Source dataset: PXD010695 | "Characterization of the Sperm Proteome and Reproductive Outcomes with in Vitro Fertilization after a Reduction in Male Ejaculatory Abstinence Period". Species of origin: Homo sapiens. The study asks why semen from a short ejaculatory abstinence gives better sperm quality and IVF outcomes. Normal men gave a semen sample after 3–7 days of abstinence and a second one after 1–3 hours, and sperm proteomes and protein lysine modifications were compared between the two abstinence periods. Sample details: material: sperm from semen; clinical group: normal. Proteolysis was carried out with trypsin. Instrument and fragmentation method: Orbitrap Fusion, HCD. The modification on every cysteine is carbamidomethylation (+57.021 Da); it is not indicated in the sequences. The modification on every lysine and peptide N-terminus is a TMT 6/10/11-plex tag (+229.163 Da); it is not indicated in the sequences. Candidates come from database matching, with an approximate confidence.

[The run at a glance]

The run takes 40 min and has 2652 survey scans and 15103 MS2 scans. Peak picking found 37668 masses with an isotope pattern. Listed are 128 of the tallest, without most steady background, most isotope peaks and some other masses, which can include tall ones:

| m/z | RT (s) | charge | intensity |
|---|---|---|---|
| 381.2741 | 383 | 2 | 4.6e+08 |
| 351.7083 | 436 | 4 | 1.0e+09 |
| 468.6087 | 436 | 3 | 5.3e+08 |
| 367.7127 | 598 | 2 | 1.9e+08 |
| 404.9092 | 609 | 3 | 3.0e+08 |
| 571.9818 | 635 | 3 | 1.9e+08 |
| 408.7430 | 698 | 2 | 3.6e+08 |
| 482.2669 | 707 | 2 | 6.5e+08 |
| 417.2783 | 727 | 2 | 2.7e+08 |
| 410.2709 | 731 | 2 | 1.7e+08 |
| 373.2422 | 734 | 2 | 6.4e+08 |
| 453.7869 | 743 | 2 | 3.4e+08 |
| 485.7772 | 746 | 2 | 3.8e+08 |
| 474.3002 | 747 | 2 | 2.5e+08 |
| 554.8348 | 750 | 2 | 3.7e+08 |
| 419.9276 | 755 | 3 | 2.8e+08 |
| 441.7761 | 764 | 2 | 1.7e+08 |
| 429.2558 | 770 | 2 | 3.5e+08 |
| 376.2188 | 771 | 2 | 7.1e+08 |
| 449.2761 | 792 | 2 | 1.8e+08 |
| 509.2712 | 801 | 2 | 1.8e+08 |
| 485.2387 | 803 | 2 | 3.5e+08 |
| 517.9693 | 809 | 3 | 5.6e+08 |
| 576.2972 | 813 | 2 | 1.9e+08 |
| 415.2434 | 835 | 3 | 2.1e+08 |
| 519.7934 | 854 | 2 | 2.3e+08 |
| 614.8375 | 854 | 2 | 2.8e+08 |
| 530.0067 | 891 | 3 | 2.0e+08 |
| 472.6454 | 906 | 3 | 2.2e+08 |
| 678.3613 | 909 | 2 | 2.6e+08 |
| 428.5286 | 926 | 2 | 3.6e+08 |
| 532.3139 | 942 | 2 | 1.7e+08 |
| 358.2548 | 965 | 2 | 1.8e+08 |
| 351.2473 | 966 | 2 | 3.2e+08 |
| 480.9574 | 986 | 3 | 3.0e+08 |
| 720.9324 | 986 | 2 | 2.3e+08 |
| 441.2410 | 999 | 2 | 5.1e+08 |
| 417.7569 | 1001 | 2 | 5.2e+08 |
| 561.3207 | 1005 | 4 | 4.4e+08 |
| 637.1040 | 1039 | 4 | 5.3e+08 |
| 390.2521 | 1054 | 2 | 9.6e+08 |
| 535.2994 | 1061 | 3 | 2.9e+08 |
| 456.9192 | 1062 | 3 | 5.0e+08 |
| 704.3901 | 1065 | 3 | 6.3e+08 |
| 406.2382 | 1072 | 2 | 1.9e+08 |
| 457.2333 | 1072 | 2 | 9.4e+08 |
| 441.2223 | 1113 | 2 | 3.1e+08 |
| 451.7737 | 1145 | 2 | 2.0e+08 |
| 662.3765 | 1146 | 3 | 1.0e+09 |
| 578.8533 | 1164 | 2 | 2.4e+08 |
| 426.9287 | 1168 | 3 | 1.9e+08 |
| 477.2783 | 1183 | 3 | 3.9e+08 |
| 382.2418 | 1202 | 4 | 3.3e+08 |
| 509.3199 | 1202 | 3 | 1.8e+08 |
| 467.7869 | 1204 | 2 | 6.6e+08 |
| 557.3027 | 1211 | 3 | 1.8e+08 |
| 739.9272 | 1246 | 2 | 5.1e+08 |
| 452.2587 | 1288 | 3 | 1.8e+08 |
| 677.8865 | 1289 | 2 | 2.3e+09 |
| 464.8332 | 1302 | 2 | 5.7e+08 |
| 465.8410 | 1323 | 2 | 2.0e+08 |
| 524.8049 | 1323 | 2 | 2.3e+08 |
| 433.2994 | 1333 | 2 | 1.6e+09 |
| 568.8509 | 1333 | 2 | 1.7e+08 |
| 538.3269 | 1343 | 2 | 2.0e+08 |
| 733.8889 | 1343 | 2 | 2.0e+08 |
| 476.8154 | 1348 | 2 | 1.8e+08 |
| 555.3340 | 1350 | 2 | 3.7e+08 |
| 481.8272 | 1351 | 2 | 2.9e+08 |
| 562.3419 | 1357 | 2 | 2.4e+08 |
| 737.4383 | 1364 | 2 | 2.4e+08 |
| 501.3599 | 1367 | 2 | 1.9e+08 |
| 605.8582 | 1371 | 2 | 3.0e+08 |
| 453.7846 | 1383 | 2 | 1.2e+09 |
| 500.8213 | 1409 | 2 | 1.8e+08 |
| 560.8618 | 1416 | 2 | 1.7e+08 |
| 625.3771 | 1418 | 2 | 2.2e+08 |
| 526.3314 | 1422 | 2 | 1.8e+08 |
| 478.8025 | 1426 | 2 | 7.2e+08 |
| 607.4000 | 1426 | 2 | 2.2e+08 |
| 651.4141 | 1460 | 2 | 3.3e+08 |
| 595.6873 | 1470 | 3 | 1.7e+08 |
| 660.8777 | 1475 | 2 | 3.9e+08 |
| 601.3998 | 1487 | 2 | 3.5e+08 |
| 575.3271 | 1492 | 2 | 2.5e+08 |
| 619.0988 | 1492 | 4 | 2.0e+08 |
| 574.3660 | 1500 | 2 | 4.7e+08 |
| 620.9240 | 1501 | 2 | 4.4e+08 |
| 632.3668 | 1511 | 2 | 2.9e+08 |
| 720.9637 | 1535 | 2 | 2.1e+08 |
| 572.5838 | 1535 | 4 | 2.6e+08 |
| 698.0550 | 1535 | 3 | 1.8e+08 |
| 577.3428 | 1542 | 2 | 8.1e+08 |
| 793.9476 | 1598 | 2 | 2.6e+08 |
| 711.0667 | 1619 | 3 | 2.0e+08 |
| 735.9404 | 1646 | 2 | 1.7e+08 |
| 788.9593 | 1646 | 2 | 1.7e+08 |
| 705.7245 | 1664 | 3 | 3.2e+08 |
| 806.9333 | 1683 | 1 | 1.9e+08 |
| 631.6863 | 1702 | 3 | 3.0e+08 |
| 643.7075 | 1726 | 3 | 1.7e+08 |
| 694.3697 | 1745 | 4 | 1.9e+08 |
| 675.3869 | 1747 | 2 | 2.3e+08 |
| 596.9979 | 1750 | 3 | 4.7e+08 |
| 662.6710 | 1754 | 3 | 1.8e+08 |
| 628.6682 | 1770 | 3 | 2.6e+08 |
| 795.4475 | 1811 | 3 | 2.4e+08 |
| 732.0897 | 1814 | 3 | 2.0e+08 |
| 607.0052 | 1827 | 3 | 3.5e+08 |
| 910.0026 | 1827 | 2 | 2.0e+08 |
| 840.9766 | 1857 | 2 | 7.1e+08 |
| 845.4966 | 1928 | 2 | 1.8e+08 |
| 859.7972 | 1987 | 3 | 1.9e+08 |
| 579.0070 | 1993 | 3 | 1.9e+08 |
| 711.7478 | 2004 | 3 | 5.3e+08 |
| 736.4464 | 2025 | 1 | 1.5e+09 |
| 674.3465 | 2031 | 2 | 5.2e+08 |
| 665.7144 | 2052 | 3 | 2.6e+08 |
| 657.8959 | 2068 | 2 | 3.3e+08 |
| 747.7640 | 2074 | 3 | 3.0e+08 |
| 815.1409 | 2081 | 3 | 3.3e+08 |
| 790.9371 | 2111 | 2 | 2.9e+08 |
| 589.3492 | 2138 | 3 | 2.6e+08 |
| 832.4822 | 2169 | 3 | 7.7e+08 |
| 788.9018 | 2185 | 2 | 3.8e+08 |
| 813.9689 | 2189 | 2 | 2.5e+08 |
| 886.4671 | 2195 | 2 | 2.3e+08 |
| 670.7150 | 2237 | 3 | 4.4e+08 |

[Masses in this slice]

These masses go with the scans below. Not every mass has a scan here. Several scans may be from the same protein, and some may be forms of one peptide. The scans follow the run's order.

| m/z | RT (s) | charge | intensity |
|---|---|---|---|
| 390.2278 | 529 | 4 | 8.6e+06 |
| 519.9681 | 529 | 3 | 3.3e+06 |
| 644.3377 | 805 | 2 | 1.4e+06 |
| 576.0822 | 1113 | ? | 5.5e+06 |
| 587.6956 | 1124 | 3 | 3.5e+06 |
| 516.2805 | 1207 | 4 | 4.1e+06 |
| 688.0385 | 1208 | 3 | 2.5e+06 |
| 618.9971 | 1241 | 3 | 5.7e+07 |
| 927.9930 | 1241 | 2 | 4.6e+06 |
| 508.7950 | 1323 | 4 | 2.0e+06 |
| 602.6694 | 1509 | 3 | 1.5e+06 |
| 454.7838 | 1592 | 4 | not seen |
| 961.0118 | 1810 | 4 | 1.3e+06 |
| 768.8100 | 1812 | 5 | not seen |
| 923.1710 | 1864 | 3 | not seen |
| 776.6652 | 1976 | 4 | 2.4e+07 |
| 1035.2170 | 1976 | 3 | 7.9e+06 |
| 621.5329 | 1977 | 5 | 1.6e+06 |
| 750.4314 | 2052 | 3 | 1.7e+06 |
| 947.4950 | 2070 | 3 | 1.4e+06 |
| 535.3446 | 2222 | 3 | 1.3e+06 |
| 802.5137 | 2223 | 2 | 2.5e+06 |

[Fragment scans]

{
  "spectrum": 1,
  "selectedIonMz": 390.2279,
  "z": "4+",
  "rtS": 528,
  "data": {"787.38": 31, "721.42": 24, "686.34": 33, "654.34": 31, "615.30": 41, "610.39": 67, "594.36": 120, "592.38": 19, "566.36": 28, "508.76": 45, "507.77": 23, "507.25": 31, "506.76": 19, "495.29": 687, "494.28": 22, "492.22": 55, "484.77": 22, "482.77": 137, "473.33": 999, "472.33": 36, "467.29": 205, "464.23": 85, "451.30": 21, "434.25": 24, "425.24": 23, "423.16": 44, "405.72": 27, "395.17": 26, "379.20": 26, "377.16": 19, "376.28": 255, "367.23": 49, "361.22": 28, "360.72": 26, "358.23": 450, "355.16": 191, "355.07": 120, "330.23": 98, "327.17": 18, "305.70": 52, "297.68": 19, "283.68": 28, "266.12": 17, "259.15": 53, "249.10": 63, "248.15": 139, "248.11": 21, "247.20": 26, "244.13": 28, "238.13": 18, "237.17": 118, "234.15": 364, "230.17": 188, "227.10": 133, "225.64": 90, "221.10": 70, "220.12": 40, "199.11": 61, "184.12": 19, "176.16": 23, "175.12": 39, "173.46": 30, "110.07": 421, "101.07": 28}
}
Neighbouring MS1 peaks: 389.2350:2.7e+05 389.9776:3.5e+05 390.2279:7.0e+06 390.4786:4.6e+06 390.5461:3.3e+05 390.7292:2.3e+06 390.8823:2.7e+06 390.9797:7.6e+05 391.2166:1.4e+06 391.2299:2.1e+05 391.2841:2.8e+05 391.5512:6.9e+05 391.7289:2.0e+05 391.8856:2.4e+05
Top candidate: QHVPEQHPK
ID confidence: 0.99
Next best: none
Protein: Protein unc-45 homolog A (UNC45A, Q9H3U1)
Peak labels: y1 at 376.28; y2 at 473.33; y2(2+) at 237.17; y3 at 610.39; y3(2+) at 305.70; y5(2+) at 434.25; y6(2+) at 482.77; b1 at 358.23; b2 at 495.29; b2(2+) at 248.15; b3 at 594.36; b3(2+) at 297.68; y3-18 at 592.38; y4-17 at 721.42; y5-18(2+) at 425.24; a1 at 330.23; a2 at 467.29; a3 at 566.36; PE-28 internal at 199.11; PE internal at 227.10; QH-28 internal at 238.13; QH internal at 266.12; PEQ internal at 355.16; EQH-18 internal at 377.16; EQH internal at 395.17; PEQH internal at 492.22; imm. Q at 101.07; imm. H at 110.07; intact tag at 230.17

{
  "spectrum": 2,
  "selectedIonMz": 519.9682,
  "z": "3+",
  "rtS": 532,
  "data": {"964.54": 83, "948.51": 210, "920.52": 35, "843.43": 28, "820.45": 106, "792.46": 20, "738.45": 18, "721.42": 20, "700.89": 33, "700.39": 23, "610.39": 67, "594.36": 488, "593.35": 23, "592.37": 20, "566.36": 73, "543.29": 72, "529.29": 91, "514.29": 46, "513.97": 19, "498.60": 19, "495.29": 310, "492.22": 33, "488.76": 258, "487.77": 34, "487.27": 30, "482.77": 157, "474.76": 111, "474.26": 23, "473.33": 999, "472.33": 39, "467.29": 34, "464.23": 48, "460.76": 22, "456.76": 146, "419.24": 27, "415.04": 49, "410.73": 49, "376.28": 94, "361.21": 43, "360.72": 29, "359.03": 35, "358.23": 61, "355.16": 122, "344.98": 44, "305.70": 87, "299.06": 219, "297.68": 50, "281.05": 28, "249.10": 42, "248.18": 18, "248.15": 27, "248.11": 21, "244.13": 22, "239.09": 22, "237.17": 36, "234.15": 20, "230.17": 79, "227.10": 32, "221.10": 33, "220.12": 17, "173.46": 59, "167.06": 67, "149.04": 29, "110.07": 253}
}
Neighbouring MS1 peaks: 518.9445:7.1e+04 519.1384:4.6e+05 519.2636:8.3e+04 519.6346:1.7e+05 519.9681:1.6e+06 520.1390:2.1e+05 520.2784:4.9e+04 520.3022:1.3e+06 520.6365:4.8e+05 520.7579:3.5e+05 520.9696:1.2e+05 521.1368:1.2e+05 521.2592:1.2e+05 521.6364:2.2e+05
Same neutral mass as scan 1, in a different charge state and at about the same time. The peaks in common include that scan's b3, b3(2+), y1, y2, y2(2+), y3, y3(2+) and y6(2+).
Top candidate: QHVPEQHPK
ID confidence: 0.99
Next best: none
Protein: Protein unc-45 homolog A (UNC45A, Q9H3U1)
Peak labels: y1 at 376.28; y2 at 473.33; y2(2+) at 237.17; y3 at 610.39; y3(2+) at 305.70; y4 at 738.45; y6 at 964.54; y6(2+) at 482.77; b1 at 358.23; b2 at 495.29; b2(2+) at 248.15; b3 at 594.36; b3(2+) at 297.68; b5 at 820.45; b5(2+) at 410.73; b6 at 948.51; b6(2+) at 474.76; b7(2+) at 543.29; y3-18 at 592.37; y4-17 at 721.42; y4-17(2+) at 361.21; y6-17(2+) at 474.26; a2 at 467.29; a3 at 566.36; a5 at 792.46; a6 at 920.52; prec-18(3+) at 513.97; prec-17(3+) at 514.29; PE internal at 227.10; PEQ internal at 355.16; PEQH internal at 492.22; imm. H at 110.07; intact tag at 230.17

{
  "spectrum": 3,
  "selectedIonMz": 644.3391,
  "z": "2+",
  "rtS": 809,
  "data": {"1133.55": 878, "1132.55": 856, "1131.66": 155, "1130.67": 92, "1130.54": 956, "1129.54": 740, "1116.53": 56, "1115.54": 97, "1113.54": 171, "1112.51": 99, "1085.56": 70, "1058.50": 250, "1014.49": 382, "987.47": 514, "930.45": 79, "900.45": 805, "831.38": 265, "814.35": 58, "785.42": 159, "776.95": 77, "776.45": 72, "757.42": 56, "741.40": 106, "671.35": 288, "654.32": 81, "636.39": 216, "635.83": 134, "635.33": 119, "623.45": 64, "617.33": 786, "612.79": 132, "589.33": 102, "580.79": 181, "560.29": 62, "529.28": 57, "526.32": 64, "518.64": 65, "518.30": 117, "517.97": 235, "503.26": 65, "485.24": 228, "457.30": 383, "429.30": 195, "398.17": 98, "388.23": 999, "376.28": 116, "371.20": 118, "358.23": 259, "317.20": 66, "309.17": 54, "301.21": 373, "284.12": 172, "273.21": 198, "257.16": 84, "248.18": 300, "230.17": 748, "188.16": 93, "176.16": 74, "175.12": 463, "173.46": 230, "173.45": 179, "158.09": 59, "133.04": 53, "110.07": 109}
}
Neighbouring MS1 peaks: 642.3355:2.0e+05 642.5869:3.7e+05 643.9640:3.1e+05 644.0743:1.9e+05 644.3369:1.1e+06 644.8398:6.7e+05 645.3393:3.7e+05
Top candidate: AGVCPADNVR
ID confidence: 0.99
Next best: none
Protein: WAP four-disulfide core domain protein 12 (WFDC12, Q8WWY7)
Peak labels: y1 at 175.12; y3 at 388.23; y4 at 503.26; y6 at 671.35; y7 at 831.38; y8 at 930.45; y9 at 987.47; b1 at 301.21; b2 at 358.23; b3 at 457.30; b4 at 617.33; b6 at 785.42; b7 at 900.45; b8 at 1014.49; y1-17 at 158.09; y2-17 at 257.16; y3-17 at 371.20; y6-17 at 654.32; y7-17 at 814.35; a1 at 273.21; a3 at 429.30; a4 at 589.33; a6 at 757.42; prec-18(2+) at 635.33; PAD internal at 284.12; PADN internal at 398.17; imm. C(cam) at 133.04; intact tag at 230.17; prec-18(2+)+i at 635.83

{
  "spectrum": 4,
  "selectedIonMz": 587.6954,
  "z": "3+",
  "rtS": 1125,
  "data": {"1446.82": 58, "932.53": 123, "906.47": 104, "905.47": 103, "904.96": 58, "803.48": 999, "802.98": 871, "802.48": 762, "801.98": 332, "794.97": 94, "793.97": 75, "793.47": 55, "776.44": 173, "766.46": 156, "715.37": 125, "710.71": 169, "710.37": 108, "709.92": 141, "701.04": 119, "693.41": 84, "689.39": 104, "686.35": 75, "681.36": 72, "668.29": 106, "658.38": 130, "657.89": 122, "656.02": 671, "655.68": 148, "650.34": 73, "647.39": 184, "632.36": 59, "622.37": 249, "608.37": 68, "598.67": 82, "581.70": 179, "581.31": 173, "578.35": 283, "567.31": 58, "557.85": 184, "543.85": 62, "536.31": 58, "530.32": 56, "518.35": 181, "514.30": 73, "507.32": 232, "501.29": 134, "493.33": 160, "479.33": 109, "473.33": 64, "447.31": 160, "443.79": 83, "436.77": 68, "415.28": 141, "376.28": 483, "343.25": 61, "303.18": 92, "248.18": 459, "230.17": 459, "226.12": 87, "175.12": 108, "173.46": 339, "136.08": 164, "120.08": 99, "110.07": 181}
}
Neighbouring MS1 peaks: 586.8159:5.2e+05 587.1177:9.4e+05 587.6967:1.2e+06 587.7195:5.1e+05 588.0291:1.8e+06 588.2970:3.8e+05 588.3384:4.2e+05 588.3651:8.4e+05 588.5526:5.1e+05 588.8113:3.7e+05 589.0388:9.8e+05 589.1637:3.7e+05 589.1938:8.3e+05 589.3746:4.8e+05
Top candidate: IKEGVEEAAK
ID confidence: 0.99
Next best: none
Protein: Mitochondrial import inner membrane translocase subunit TIM44 (TIMM44, O43615)
Peak labels: y1 at 376.28; y2 at 447.31; y3 at 518.35; y4 at 647.39; y5 at 776.44; y7 at 932.53; y9(2+) at 709.92; b1 at 343.25; b3(2+) at 415.28; b4(2+) at 443.79; b5(2+) at 493.33; b6(2+) at 557.85; b7(2+) at 622.37; b8(2+) at 657.89; b9(2+) at 693.41; prec-18(3+) at 581.70; intact tag at 230.17; b8(2+)+i at 658.38

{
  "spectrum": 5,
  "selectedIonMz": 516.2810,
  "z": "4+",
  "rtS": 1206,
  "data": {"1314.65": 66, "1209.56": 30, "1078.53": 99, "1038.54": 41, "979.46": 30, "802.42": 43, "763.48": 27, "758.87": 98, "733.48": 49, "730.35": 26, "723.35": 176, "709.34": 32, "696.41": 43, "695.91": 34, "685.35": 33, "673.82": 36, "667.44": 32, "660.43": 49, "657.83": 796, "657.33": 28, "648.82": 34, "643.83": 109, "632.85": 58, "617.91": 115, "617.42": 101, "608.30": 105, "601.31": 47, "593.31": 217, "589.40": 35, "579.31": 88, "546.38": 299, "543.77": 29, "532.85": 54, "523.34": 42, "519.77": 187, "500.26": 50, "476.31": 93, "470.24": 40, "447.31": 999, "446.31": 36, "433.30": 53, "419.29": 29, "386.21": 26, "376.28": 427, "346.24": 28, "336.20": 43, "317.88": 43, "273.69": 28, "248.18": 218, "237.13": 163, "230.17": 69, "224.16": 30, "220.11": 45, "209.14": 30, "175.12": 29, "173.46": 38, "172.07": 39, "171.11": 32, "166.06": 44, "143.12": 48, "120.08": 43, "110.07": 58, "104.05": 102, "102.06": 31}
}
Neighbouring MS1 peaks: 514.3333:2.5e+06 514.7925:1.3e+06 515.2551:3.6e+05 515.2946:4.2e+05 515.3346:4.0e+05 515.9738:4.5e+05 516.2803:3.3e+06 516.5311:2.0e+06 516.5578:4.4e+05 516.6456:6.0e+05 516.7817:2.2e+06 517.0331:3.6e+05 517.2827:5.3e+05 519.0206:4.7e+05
Top candidate: VHVTQEDFEMAVAK
ID confidence: 0.99
Next best: none
Protein: 26S proteasome regulatory subunit 8 (PSMC5, P62195)
Peak labels: y1 at 376.28; y2 at 447.31; y2(2+) at 224.16; y3 at 546.38; y3(2+) at 273.69; y4 at 617.42; b7 at 1038.54; b7(2+) at 519.77; b8(2+) at 593.31; b9 at 1314.65; b9(2+) at 657.83; b10(2+) at 723.35; b11(2+) at 758.87; b9-18(2+) at 648.82; AV-28 internal at 143.12; AV internal at 171.11; HV-28 internal at 209.14; HV internal at 237.13; imm. E at 102.06; imm. M at 104.05; imm. H at 110.07; imm. F at 120.08; intact tag at 230.17

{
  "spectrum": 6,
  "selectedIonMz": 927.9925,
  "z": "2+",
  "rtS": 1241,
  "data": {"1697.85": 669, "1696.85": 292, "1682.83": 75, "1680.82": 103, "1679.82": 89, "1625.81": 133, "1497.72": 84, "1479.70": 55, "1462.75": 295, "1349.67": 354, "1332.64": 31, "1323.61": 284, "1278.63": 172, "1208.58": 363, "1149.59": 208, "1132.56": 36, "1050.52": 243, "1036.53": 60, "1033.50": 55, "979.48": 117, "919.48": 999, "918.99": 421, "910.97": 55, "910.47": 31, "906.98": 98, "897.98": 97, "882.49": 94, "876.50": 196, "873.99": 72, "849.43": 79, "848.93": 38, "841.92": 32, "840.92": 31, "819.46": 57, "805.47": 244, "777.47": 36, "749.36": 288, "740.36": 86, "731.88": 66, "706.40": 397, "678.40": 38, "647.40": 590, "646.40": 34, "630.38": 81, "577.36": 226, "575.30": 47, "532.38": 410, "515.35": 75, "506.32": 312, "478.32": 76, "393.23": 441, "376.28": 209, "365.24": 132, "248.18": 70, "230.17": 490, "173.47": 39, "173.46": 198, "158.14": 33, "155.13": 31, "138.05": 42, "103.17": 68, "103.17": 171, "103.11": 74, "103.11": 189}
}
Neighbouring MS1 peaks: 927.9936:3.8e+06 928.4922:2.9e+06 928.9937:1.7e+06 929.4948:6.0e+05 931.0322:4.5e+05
Top candidate: YLAEVACGDDRK
ID confidence: 0.99
Next best: none
Protein: 14-3-3 protein theta (YWHAQ, P27348)
Peak labels: y1 at 376.28; y2 at 532.38; y3 at 647.40; y5 at 819.46; y6 at 979.48; y7 at 1050.52; y8 at 1149.59; y8(2+) at 575.30; y9 at 1278.63; y10 at 1349.67; y11 at 1462.75; y11(2+) at 731.88; b1 at 393.23; b2 at 506.32; b3 at 577.36; b4 at 706.40; b5 at 805.47; b6 at 876.50; b7 at 1036.53; b9 at 1208.58; b10 at 1323.61; b11 at 1479.70; b11(2+) at 740.36; y2-17 at 515.35; y3-17 at 630.38; y7-17 at 1033.50; y8-17 at 1132.56; y10-17 at 1332.64; a1 at 365.24; a2 at 478.32; a4 at 678.40; a5 at 777.47; prec-18(2+) at 918.99; prec-17(2+) at 919.48; intact tag at 230.17

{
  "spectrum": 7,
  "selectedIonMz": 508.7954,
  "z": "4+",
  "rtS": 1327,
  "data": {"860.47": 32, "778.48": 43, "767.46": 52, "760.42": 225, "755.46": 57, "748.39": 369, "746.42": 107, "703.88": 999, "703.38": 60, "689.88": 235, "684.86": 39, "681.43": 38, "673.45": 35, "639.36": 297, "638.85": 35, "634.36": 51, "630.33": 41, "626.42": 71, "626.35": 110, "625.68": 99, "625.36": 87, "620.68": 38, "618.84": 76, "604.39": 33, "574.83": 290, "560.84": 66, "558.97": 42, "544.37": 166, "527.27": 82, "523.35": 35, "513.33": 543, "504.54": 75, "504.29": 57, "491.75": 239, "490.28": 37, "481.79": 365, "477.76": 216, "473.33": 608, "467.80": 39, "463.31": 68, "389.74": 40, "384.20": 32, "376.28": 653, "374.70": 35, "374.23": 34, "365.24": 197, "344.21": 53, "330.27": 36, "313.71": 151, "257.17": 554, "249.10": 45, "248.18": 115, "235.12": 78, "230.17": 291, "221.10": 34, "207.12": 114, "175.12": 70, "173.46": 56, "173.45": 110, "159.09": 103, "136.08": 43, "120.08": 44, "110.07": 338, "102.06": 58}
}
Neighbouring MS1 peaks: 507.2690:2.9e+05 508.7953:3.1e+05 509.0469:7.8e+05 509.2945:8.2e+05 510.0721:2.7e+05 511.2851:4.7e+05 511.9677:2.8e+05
Top candidate: NFGGKWEEIHK
ID confidence: 0.99
Next best: none
Protein: Sortilin (SORT1, Q99523)
Peak labels: y1 at 376.28; y2 at 513.33; y2(2+) at 257.17; y3 at 626.42; y3(2+) at 313.71; y4 at 755.46; b1 at 344.21; b5(2+) at 481.79; b6(2+) at 574.83; b7(2+) at 639.36; b8(2+) at 703.88; b9(2+) at 760.42; prec-18(4+) at 504.29; prec-17(4+) at 504.54; imm. E at 102.06; imm. H at 110.07; imm. F at 120.08; imm. W at 159.09; intact tag at 230.17

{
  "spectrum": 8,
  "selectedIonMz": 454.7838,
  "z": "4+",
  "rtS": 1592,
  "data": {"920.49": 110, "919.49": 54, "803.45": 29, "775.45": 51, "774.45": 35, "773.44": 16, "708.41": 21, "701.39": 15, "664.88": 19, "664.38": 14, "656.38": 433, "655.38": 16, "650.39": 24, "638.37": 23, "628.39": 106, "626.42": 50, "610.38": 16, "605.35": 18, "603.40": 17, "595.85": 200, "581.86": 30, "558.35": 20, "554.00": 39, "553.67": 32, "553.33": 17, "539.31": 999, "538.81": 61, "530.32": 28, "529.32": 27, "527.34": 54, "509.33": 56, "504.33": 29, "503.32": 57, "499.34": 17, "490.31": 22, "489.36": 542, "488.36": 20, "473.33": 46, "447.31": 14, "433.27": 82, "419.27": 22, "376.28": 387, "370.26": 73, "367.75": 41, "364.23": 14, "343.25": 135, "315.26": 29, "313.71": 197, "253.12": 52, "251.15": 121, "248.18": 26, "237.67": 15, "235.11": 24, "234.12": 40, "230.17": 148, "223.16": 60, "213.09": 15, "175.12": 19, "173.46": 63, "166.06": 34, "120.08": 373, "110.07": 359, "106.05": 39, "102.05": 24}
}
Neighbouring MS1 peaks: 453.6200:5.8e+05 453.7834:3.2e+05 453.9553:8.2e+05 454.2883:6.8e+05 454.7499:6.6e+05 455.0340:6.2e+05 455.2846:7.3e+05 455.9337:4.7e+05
Top candidate: FKMPDLHLK
ID confidence: 0.99
Next best: none
Protein: Neuroblast differentiation-associated protein AHNAK (AHNAK, Q09666)
Peak labels: y1 at 376.28; y2 at 489.36; y3 at 626.42; y3(2+) at 313.71; y4(2+) at 370.26; b2(2+) at 367.75; b3(2+) at 433.27; b5(2+) at 539.31; b6(2+) at 595.85; b7(2+) at 664.38; b7-18(2+) at 655.38; PD internal at 213.09; LH-28 internal at 223.16; LH internal at 251.15; LHL internal at 364.23; KMPD internal at 701.39; imm. H at 110.07; imm. F at 120.08; intact tag at 230.17; b7(2+)+i at 664.88

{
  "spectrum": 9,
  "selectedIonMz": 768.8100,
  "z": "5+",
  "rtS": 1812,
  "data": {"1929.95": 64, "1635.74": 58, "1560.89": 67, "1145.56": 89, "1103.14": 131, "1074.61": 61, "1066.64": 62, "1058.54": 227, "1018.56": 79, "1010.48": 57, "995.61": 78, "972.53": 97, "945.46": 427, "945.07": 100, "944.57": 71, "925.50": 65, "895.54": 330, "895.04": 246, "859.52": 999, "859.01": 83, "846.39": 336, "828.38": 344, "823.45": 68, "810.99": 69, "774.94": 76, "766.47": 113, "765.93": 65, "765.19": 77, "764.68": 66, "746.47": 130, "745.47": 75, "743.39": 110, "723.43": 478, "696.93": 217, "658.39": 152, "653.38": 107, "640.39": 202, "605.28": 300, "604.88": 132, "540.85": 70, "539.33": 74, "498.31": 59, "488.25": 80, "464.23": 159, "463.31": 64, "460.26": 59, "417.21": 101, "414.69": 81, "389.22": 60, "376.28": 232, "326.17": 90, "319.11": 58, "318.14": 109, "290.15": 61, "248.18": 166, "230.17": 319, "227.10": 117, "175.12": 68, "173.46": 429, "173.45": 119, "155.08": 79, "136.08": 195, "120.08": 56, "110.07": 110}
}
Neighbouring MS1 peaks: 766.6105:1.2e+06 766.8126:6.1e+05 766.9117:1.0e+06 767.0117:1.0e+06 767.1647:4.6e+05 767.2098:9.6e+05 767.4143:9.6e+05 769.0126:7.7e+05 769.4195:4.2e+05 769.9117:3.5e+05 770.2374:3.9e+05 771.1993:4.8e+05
Top candidate: MEDPGSVLSTACGTPGYVAPEVLAQKPYSK
ID confidence: 0.99
Next best: none
Protein: Calcium/calmodulin-dependent protein kinase type 1 (CAMK1, Q14012)
Peak labels: y1 at 376.28; y2 at 463.31; y4 at 723.43; y5(2+) at 540.85; y6(2+) at 604.88; y7(2+) at 640.39; y8(2+) at 696.93; y9(2+) at 746.47; y10(2+) at 810.99; y11(2+) at 859.52; y12(2+) at 895.04; y13(2+) at 944.57; y16(2+) at 1103.14; b3 at 605.28; b6 at 846.39; b7 at 945.46; b8 at 1058.54; b9 at 1145.56; b6-18 at 828.38; PG internal at 155.08; PE internal at 227.10; PGY internal at 318.14; CGT internal at 319.11; PEV internal at 326.17; PGYV internal at 417.21; PGYVA internal at 488.25; imm. Y at 136.08; intact tag at 230.17; y12(2+)+i at 895.54; y13(2+)+i at 945.07

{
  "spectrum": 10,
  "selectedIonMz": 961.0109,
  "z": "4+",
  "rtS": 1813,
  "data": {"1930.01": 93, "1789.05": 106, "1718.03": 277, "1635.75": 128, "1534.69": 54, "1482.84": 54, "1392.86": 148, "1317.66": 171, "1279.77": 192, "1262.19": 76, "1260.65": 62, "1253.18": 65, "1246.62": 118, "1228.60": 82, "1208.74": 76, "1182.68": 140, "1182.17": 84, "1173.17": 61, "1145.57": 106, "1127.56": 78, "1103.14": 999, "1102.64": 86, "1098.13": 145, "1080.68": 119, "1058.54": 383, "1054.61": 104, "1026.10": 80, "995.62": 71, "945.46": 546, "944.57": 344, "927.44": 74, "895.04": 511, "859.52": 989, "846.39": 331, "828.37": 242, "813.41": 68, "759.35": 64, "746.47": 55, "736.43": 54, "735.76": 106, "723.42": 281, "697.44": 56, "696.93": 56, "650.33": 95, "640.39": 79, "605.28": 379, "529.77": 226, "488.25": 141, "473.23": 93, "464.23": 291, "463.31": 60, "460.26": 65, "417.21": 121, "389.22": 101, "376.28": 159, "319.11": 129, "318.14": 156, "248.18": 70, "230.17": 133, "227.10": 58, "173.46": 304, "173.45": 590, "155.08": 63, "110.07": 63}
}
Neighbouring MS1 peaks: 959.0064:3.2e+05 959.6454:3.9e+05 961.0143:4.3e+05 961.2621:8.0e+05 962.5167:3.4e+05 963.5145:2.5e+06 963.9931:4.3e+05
Top candidate: MEDPGSVLSTACGTPGYVAPEVLAQKPYSK isolated at M+1
ID confidence: 0.99
Next best: none
Protein: Calcium/calmodulin-dependent protein kinase type 1 (CAMK1, Q14012)
Peak labels: y1 at 376.28; y2 at 463.31; y4 at 723.42; y5 at 1080.68; y6 at 1208.74; y7 at 1279.77; y7(2+) at 640.39; y8 at 1392.86; y8(2+) at 696.93; y9(2+) at 746.47; y11 at 1718.03; y11(2+) at 859.52; y12 at 1789.05; y12(2+) at 895.04; y13(2+) at 944.57; y14(2+) at 1026.10; y15(2+) at 1054.61; y16(2+) at 1103.14; y16(3+) at 735.76; y18(2+) at 1182.17; y19(2+) at 1262.19; b3 at 605.28; b5 at 759.35; b6 at 846.39; b7 at 945.46; b8 at 1058.54; b9 at 1145.57; b10 at 1246.62; b11 at 1317.66; b14 at 1635.75; y18-18(2+) at 1173.17; y19-18(2+) at 1253.18; b6-18 at 828.37; b7-18 at 927.44; b9-18 at 1127.56; b10-18 at 1228.60; PG internal at 155.08; PE internal at 227.10; PGY internal at 318.14; CGT internal at 319.11; PGYV internal at 417.21; PGYVA internal at 488.25; intact tag at 230.17; y8(2+)+i at 697.44; y18(2+)+i at 1182.68

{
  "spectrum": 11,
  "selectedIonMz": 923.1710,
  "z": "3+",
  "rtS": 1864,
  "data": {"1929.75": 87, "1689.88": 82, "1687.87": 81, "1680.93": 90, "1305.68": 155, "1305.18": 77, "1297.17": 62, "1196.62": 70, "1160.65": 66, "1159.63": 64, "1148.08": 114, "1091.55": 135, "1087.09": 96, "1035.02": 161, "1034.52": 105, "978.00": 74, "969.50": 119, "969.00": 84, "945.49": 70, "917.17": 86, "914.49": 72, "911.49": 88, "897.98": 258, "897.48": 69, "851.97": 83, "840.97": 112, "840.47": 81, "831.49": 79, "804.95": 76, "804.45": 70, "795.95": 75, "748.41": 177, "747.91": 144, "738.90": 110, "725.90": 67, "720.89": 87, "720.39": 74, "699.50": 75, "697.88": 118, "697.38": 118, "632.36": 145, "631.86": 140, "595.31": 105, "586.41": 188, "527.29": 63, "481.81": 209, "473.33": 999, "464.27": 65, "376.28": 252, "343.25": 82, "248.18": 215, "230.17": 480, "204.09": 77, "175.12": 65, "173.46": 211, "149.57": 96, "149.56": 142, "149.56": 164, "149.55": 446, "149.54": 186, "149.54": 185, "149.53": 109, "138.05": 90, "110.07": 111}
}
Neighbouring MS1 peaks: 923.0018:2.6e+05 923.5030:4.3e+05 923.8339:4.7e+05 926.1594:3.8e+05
Top candidate: FSMPGFKGEGPEVDMNLPK
ID confidence: 0.90
Next best: none
Protein: Neuroblast differentiation-associated protein AHNAK (AHNAK, Q09666)
Peak labels: y1 at 376.28; y2 at 473.33; y3 at 586.41; y5 at 831.49; y16(2+) at 1087.09; b2 at 464.27; b3 at 595.31; b9(2+) at 720.39; b13(2+) at 911.49; b14(2+) at 969.00; b15(2+) at 1034.52; b16(2+) at 1091.55; b17(2+) at 1148.08; b18(2+) at 1196.62; prec-18(3+) at 917.17; intact tag at 230.17; b9(2+)+i at 720.89; b14(2+)+i at 969.50; b15(2+)+i at 1035.02

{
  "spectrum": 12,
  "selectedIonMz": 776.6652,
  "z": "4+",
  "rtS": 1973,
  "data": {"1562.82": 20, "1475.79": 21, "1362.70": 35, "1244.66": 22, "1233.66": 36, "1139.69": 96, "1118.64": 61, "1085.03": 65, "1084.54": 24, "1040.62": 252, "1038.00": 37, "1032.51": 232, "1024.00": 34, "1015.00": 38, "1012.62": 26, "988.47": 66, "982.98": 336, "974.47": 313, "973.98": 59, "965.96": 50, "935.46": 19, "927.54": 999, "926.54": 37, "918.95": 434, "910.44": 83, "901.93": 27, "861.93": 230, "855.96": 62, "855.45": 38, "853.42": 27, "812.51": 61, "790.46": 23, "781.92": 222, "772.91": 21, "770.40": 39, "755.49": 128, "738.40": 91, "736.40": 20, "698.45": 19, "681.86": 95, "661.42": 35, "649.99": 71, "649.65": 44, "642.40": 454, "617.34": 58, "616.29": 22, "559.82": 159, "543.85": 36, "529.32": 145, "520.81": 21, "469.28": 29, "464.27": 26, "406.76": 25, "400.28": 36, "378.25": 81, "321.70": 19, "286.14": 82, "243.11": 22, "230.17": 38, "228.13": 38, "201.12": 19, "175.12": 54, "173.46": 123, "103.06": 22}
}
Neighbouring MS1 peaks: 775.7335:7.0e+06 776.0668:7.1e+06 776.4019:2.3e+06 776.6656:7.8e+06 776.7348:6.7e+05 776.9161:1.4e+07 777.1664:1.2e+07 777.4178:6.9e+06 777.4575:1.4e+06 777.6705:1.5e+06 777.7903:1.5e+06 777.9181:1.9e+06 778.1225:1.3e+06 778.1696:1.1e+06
Top candidate: AVELLGDIVQNCSLEDSQIEKER
ID confidence: 0.99
Next best: none
Protein: Cytochrome b-c1 complex subunit 1, mitochondrial (UQCRC1, P31930)
Peak labels: y1 at 175.12; y3 at 661.42; y4 at 790.46; y7 at 1118.64; y7(2+) at 559.82; y8 at 1233.66; y8(2+) at 617.34; y9 at 1362.70; y9(2+) at 681.86; y10 at 1475.79; y10(2+) at 738.40; y11 at 1562.82; y11(2+) at 781.92; y12(2+) at 861.93; y13(2+) at 918.95; y14(2+) at 982.98; y15(2+) at 1032.51; b2 at 400.28; b3 at 529.32; b4 at 642.40; b5 at 755.49; b6 at 812.51; b7 at 927.54; b8 at 1040.62; b9 at 1139.69; y11-18(2+) at 772.91; y12-17(2+) at 853.42; y13-17(2+) at 910.44; y14-18(2+) at 973.98; y14-17(2+) at 974.47; y15-17(2+) at 1024.00; a8 at 1012.62; SL internal at 201.12; VQ internal at 228.13; QN internal at 243.11; LGD internal at 286.14; intact tag at 230.17

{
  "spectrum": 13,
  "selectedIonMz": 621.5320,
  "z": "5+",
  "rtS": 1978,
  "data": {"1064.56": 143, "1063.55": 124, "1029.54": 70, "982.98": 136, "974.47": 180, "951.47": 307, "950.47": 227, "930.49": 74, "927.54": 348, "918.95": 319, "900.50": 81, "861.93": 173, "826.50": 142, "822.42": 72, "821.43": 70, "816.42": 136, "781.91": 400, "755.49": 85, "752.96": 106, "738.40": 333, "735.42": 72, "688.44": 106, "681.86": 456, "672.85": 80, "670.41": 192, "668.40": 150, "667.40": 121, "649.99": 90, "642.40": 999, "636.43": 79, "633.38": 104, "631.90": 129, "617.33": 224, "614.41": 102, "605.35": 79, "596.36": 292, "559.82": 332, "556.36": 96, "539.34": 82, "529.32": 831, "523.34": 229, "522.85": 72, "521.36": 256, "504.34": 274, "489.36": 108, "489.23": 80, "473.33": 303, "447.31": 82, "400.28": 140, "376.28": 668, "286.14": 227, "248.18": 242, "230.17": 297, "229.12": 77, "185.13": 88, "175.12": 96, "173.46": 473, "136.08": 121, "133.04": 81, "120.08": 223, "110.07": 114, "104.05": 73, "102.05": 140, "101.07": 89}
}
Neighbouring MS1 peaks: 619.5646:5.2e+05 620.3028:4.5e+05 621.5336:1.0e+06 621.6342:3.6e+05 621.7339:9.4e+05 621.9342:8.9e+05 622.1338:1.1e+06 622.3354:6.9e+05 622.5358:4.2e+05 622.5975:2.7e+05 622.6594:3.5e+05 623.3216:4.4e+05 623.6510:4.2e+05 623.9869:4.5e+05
Same neutral mass as scan 12, in a different charge state and at about the same time. Recurring here: scan 12's y7(2+), y8(2+), y9(2+), y10(2+), y11(2+), y12(2+), y13(2+) and y14(2+).
Top candidate: AVELLGDIVQNCSLEDSQIEKER
ID confidence: 0.99
Next best: none
Protein: Cytochrome b-c1 complex subunit 1, mitochondrial (UQCRC1, P31930)
Peak labels: y1 at 175.12; y7(2+) at 559.82; y8(2+) at 617.33; y9(2+) at 681.86; y10(2+) at 738.40; y11(2+) at 781.91; y12(2+) at 861.93; y13(2+) at 918.95; y14(2+) at 982.98; b2 at 400.28; b3 at 529.32; b4 at 642.40; b5 at 755.49; b7 at 927.54; y9-18(2+) at 672.85; y14-17(2+) at 974.47; a4 at 614.41; VE internal at 229.12; LGD internal at 286.14; imm. Q at 101.07; imm. E at 102.05; imm. C(cam) at 133.04; intact tag at 230.17

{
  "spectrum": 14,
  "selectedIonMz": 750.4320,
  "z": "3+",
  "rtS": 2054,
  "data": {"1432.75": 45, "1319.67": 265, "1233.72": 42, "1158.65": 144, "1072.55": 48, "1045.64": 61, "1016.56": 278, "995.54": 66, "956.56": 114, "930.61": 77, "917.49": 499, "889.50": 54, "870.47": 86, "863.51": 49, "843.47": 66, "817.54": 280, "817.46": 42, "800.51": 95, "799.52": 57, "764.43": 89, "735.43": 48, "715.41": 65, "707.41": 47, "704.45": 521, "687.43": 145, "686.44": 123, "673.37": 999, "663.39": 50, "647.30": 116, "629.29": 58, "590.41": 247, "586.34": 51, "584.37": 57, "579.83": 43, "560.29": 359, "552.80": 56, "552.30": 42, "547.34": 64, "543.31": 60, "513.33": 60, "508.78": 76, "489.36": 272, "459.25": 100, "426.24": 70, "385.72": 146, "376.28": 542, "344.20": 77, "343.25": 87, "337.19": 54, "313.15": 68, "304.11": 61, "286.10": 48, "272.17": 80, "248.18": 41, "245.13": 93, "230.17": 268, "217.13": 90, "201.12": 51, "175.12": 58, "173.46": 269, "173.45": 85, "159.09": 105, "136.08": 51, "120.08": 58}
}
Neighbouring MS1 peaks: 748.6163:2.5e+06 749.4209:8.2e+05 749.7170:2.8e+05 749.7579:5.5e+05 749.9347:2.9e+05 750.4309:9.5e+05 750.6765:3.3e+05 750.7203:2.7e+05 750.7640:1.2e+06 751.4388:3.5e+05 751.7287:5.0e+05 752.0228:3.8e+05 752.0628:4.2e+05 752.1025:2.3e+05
Top candidate: SQDIPFVSTDIINTLK
ID confidence: 0.99
Next best: none
Protein: Cordon-bleu protein-like 1 (COBLL1, Q53SF7)
Peak labels: y1 at 376.28; y2 at 489.36; y3 at 590.41; y4 at 704.45; y5 at 817.54; y7 at 1045.64; y9 at 1233.72; b3 at 560.29; b4 at 673.37; b6 at 917.49; b7 at 1016.56; b10 at 1319.67; b11 at 1432.75; y4-18 at 686.44; y4-17 at 687.43; y5-18 at 799.52; y5-17 at 800.51; a6 at 889.50; PF-28 internal at 217.13; PF internal at 245.13; STD-18 internal at 286.10; STD internal at 304.11; PFV internal at 344.20; PFVSTD internal at 647.30; imm. F at 120.08; intact tag at 230.17

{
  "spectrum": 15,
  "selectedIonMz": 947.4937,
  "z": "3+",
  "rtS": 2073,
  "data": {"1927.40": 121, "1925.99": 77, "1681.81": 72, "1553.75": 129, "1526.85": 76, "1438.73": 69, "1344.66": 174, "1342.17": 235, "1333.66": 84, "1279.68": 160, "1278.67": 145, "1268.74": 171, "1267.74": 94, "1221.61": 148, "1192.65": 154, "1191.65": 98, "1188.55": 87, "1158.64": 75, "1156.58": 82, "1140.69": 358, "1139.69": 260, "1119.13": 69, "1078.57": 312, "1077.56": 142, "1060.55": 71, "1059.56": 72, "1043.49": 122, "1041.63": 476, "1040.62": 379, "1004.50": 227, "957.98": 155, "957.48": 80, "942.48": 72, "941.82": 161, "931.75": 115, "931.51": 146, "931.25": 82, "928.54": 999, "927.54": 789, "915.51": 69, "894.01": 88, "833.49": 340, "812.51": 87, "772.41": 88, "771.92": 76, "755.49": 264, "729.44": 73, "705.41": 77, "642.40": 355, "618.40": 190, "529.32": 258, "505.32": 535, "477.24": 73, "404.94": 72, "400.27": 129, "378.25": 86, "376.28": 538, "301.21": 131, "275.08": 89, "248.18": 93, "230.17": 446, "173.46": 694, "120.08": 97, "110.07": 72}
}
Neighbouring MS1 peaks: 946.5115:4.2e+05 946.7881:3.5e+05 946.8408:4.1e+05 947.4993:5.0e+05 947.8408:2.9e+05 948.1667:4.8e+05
Compared with scan 13, this peptide measures about 263.16 Da lighter. Recurring here: that scan's b2, b3, b4, b5 and b7.
Top candidate: AVELLGDIVQNCSLEDSQIEK with a sodium ion in place of a proton (+21.982 Da); the site is not settled
ID confidence: 0.90
Next best: none
Protein: Cytochrome b-c1 complex subunit 1, mitochondrial (UQCRC1, P31930)
Peak labels: y1 at 376.28; y2 at 505.32; y3 at 618.40; y5 at 833.49; y14(2+) at 957.48; y16(2+) at 1043.49; y18(2+) at 1156.58; b1 at 301.21; b2 at 400.27; b3 at 529.32; b4 at 642.40; b5 at 755.49; b6 at 812.51; b7 at 927.54; b8 at 1040.62; b9 at 1139.69; b10 at 1267.74; y4-17 at 729.44; prec-17(3+) at 941.82; NC internal at 275.08; intact tag at 230.17; y14(2+)+i at 957.98; b8+i at 1041.63; b9+i at 1140.69

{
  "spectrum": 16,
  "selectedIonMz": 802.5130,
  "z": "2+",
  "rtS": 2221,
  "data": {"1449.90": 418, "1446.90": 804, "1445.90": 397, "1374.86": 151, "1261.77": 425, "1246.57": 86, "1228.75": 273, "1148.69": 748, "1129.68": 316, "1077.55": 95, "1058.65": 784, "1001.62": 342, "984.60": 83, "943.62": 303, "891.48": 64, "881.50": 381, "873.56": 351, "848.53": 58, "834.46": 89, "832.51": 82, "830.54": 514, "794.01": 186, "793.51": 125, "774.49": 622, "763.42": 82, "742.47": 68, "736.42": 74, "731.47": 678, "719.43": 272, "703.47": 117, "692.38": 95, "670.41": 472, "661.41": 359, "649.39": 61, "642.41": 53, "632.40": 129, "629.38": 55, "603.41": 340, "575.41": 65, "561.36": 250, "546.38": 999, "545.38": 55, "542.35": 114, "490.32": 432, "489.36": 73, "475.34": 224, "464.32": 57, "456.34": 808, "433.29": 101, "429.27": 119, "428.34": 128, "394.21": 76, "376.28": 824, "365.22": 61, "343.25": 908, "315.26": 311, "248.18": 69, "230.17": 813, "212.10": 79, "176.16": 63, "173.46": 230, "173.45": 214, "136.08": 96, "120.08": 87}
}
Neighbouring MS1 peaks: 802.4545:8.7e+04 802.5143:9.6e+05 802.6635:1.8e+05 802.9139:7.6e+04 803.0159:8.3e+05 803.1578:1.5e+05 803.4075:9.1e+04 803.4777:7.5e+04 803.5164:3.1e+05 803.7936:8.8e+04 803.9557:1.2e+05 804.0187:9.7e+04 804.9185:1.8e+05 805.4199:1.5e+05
Top candidate: LIFQVLDAVK
ID confidence: 0.99
Next best: none
Protein: Calcium/calmodulin-dependent protein kinase type 1 (CAMK1, Q14012)
Peak labels: y1 at 376.28; y2 at 475.34; y3 at 546.38; y4 at 661.41; y5 at 774.49; y6 at 873.56; y7 at 1001.62; y8 at 1148.69; y9 at 1261.77; b1 at 343.25; b2 at 456.34; b3 at 603.41; b4 at 731.47; b5 at 830.54; b6 at 943.62; b7 at 1058.65; b8 at 1129.68; b9 at 1228.75; y7-17 at 984.60; a1 at 315.26; a2 at 428.34; a3 at 575.41; a4 at 703.47; prec-18(2+) at 793.51; prec-17(2+) at 794.01; imm. F at 120.08; intact tag at 230.17

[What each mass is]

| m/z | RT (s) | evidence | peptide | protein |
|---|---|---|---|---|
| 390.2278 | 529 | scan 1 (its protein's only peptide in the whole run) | QHVPEQHPK | UNC45A (rests on one peptide) |
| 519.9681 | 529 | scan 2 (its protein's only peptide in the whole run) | QHVPEQHPK | UNC45A (rests on one peptide) |
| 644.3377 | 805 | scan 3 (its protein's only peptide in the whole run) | AGVCPADNVR | WFDC12 (rests on one peptide) |
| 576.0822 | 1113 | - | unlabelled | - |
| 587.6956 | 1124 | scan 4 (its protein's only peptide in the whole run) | IKEGVEEAAK | TIMM44 (rests on one peptide) |
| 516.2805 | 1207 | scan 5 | VHVTQEDFEMAVAK | PSMC5 |
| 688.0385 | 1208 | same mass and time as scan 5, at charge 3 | VHVTQEDFEMAVAK | PSMC5 |
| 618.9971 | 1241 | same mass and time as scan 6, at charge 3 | YLAEVACGDDRK | YWHAQ |
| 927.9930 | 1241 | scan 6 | YLAEVACGDDRK | YWHAQ |
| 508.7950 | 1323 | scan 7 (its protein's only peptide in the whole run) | NFGGKWEEIHK | SORT1 (rests on one peptide) |
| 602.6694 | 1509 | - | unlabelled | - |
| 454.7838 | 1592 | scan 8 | FKMPDLHLK | AHNAK |
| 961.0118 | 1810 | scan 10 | MEDPGSVLSTACGTPGYVAPEVLAQKPYSK isolated at M+1 | CAMK1 |
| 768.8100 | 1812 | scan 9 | MEDPGSVLSTACGTPGYVAPEVLAQKPYSK | CAMK1 |
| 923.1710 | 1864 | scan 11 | FSMPGFKGEGPEVDMNLPK | AHNAK |
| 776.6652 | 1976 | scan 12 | AVELLGDIVQNCSLEDSQIEKER | UQCRC1 |
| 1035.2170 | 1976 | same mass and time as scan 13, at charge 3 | AVELLGDIVQNCSLEDSQIEKER | UQCRC1 |
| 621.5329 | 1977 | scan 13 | AVELLGDIVQNCSLEDSQIEKER | UQCRC1 |
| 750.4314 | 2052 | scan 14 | SQDIPFVSTDIINTLK | COBLL1 |
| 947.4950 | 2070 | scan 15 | AVELLGDIVQNCSLEDSQIEK with a sodium ion in place of a proton (+21.982 Da); the site is not settled | UQCRC1 |
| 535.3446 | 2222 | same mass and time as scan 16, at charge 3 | LIFQVLDAVK | CAMK1 |
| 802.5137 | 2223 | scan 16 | LIFQVLDAVK | CAMK1 |

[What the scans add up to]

- Scans 8 and 11: 2 peptides of Neuroblast differentiation-associated protein AHNAK (AHNAK, Q09666). These scans cover residues 1518-1536 and 4117-4125 of its 5890 residues.
- Scans 9, 10 and 16: 2 peptides of Calcium/calmodulin-dependent protein kinase type 1 (CAMK1, Q14012). These scans cover residues 121-130 and 168-197 of its 370 residues.
- Scans 12, 13 and 15: 2 peptides of Cytochrome b-c1 complex subunit 1, mitochondrial (UQCRC1, P31930). These scans cover residues 143-165 of its 480 residues.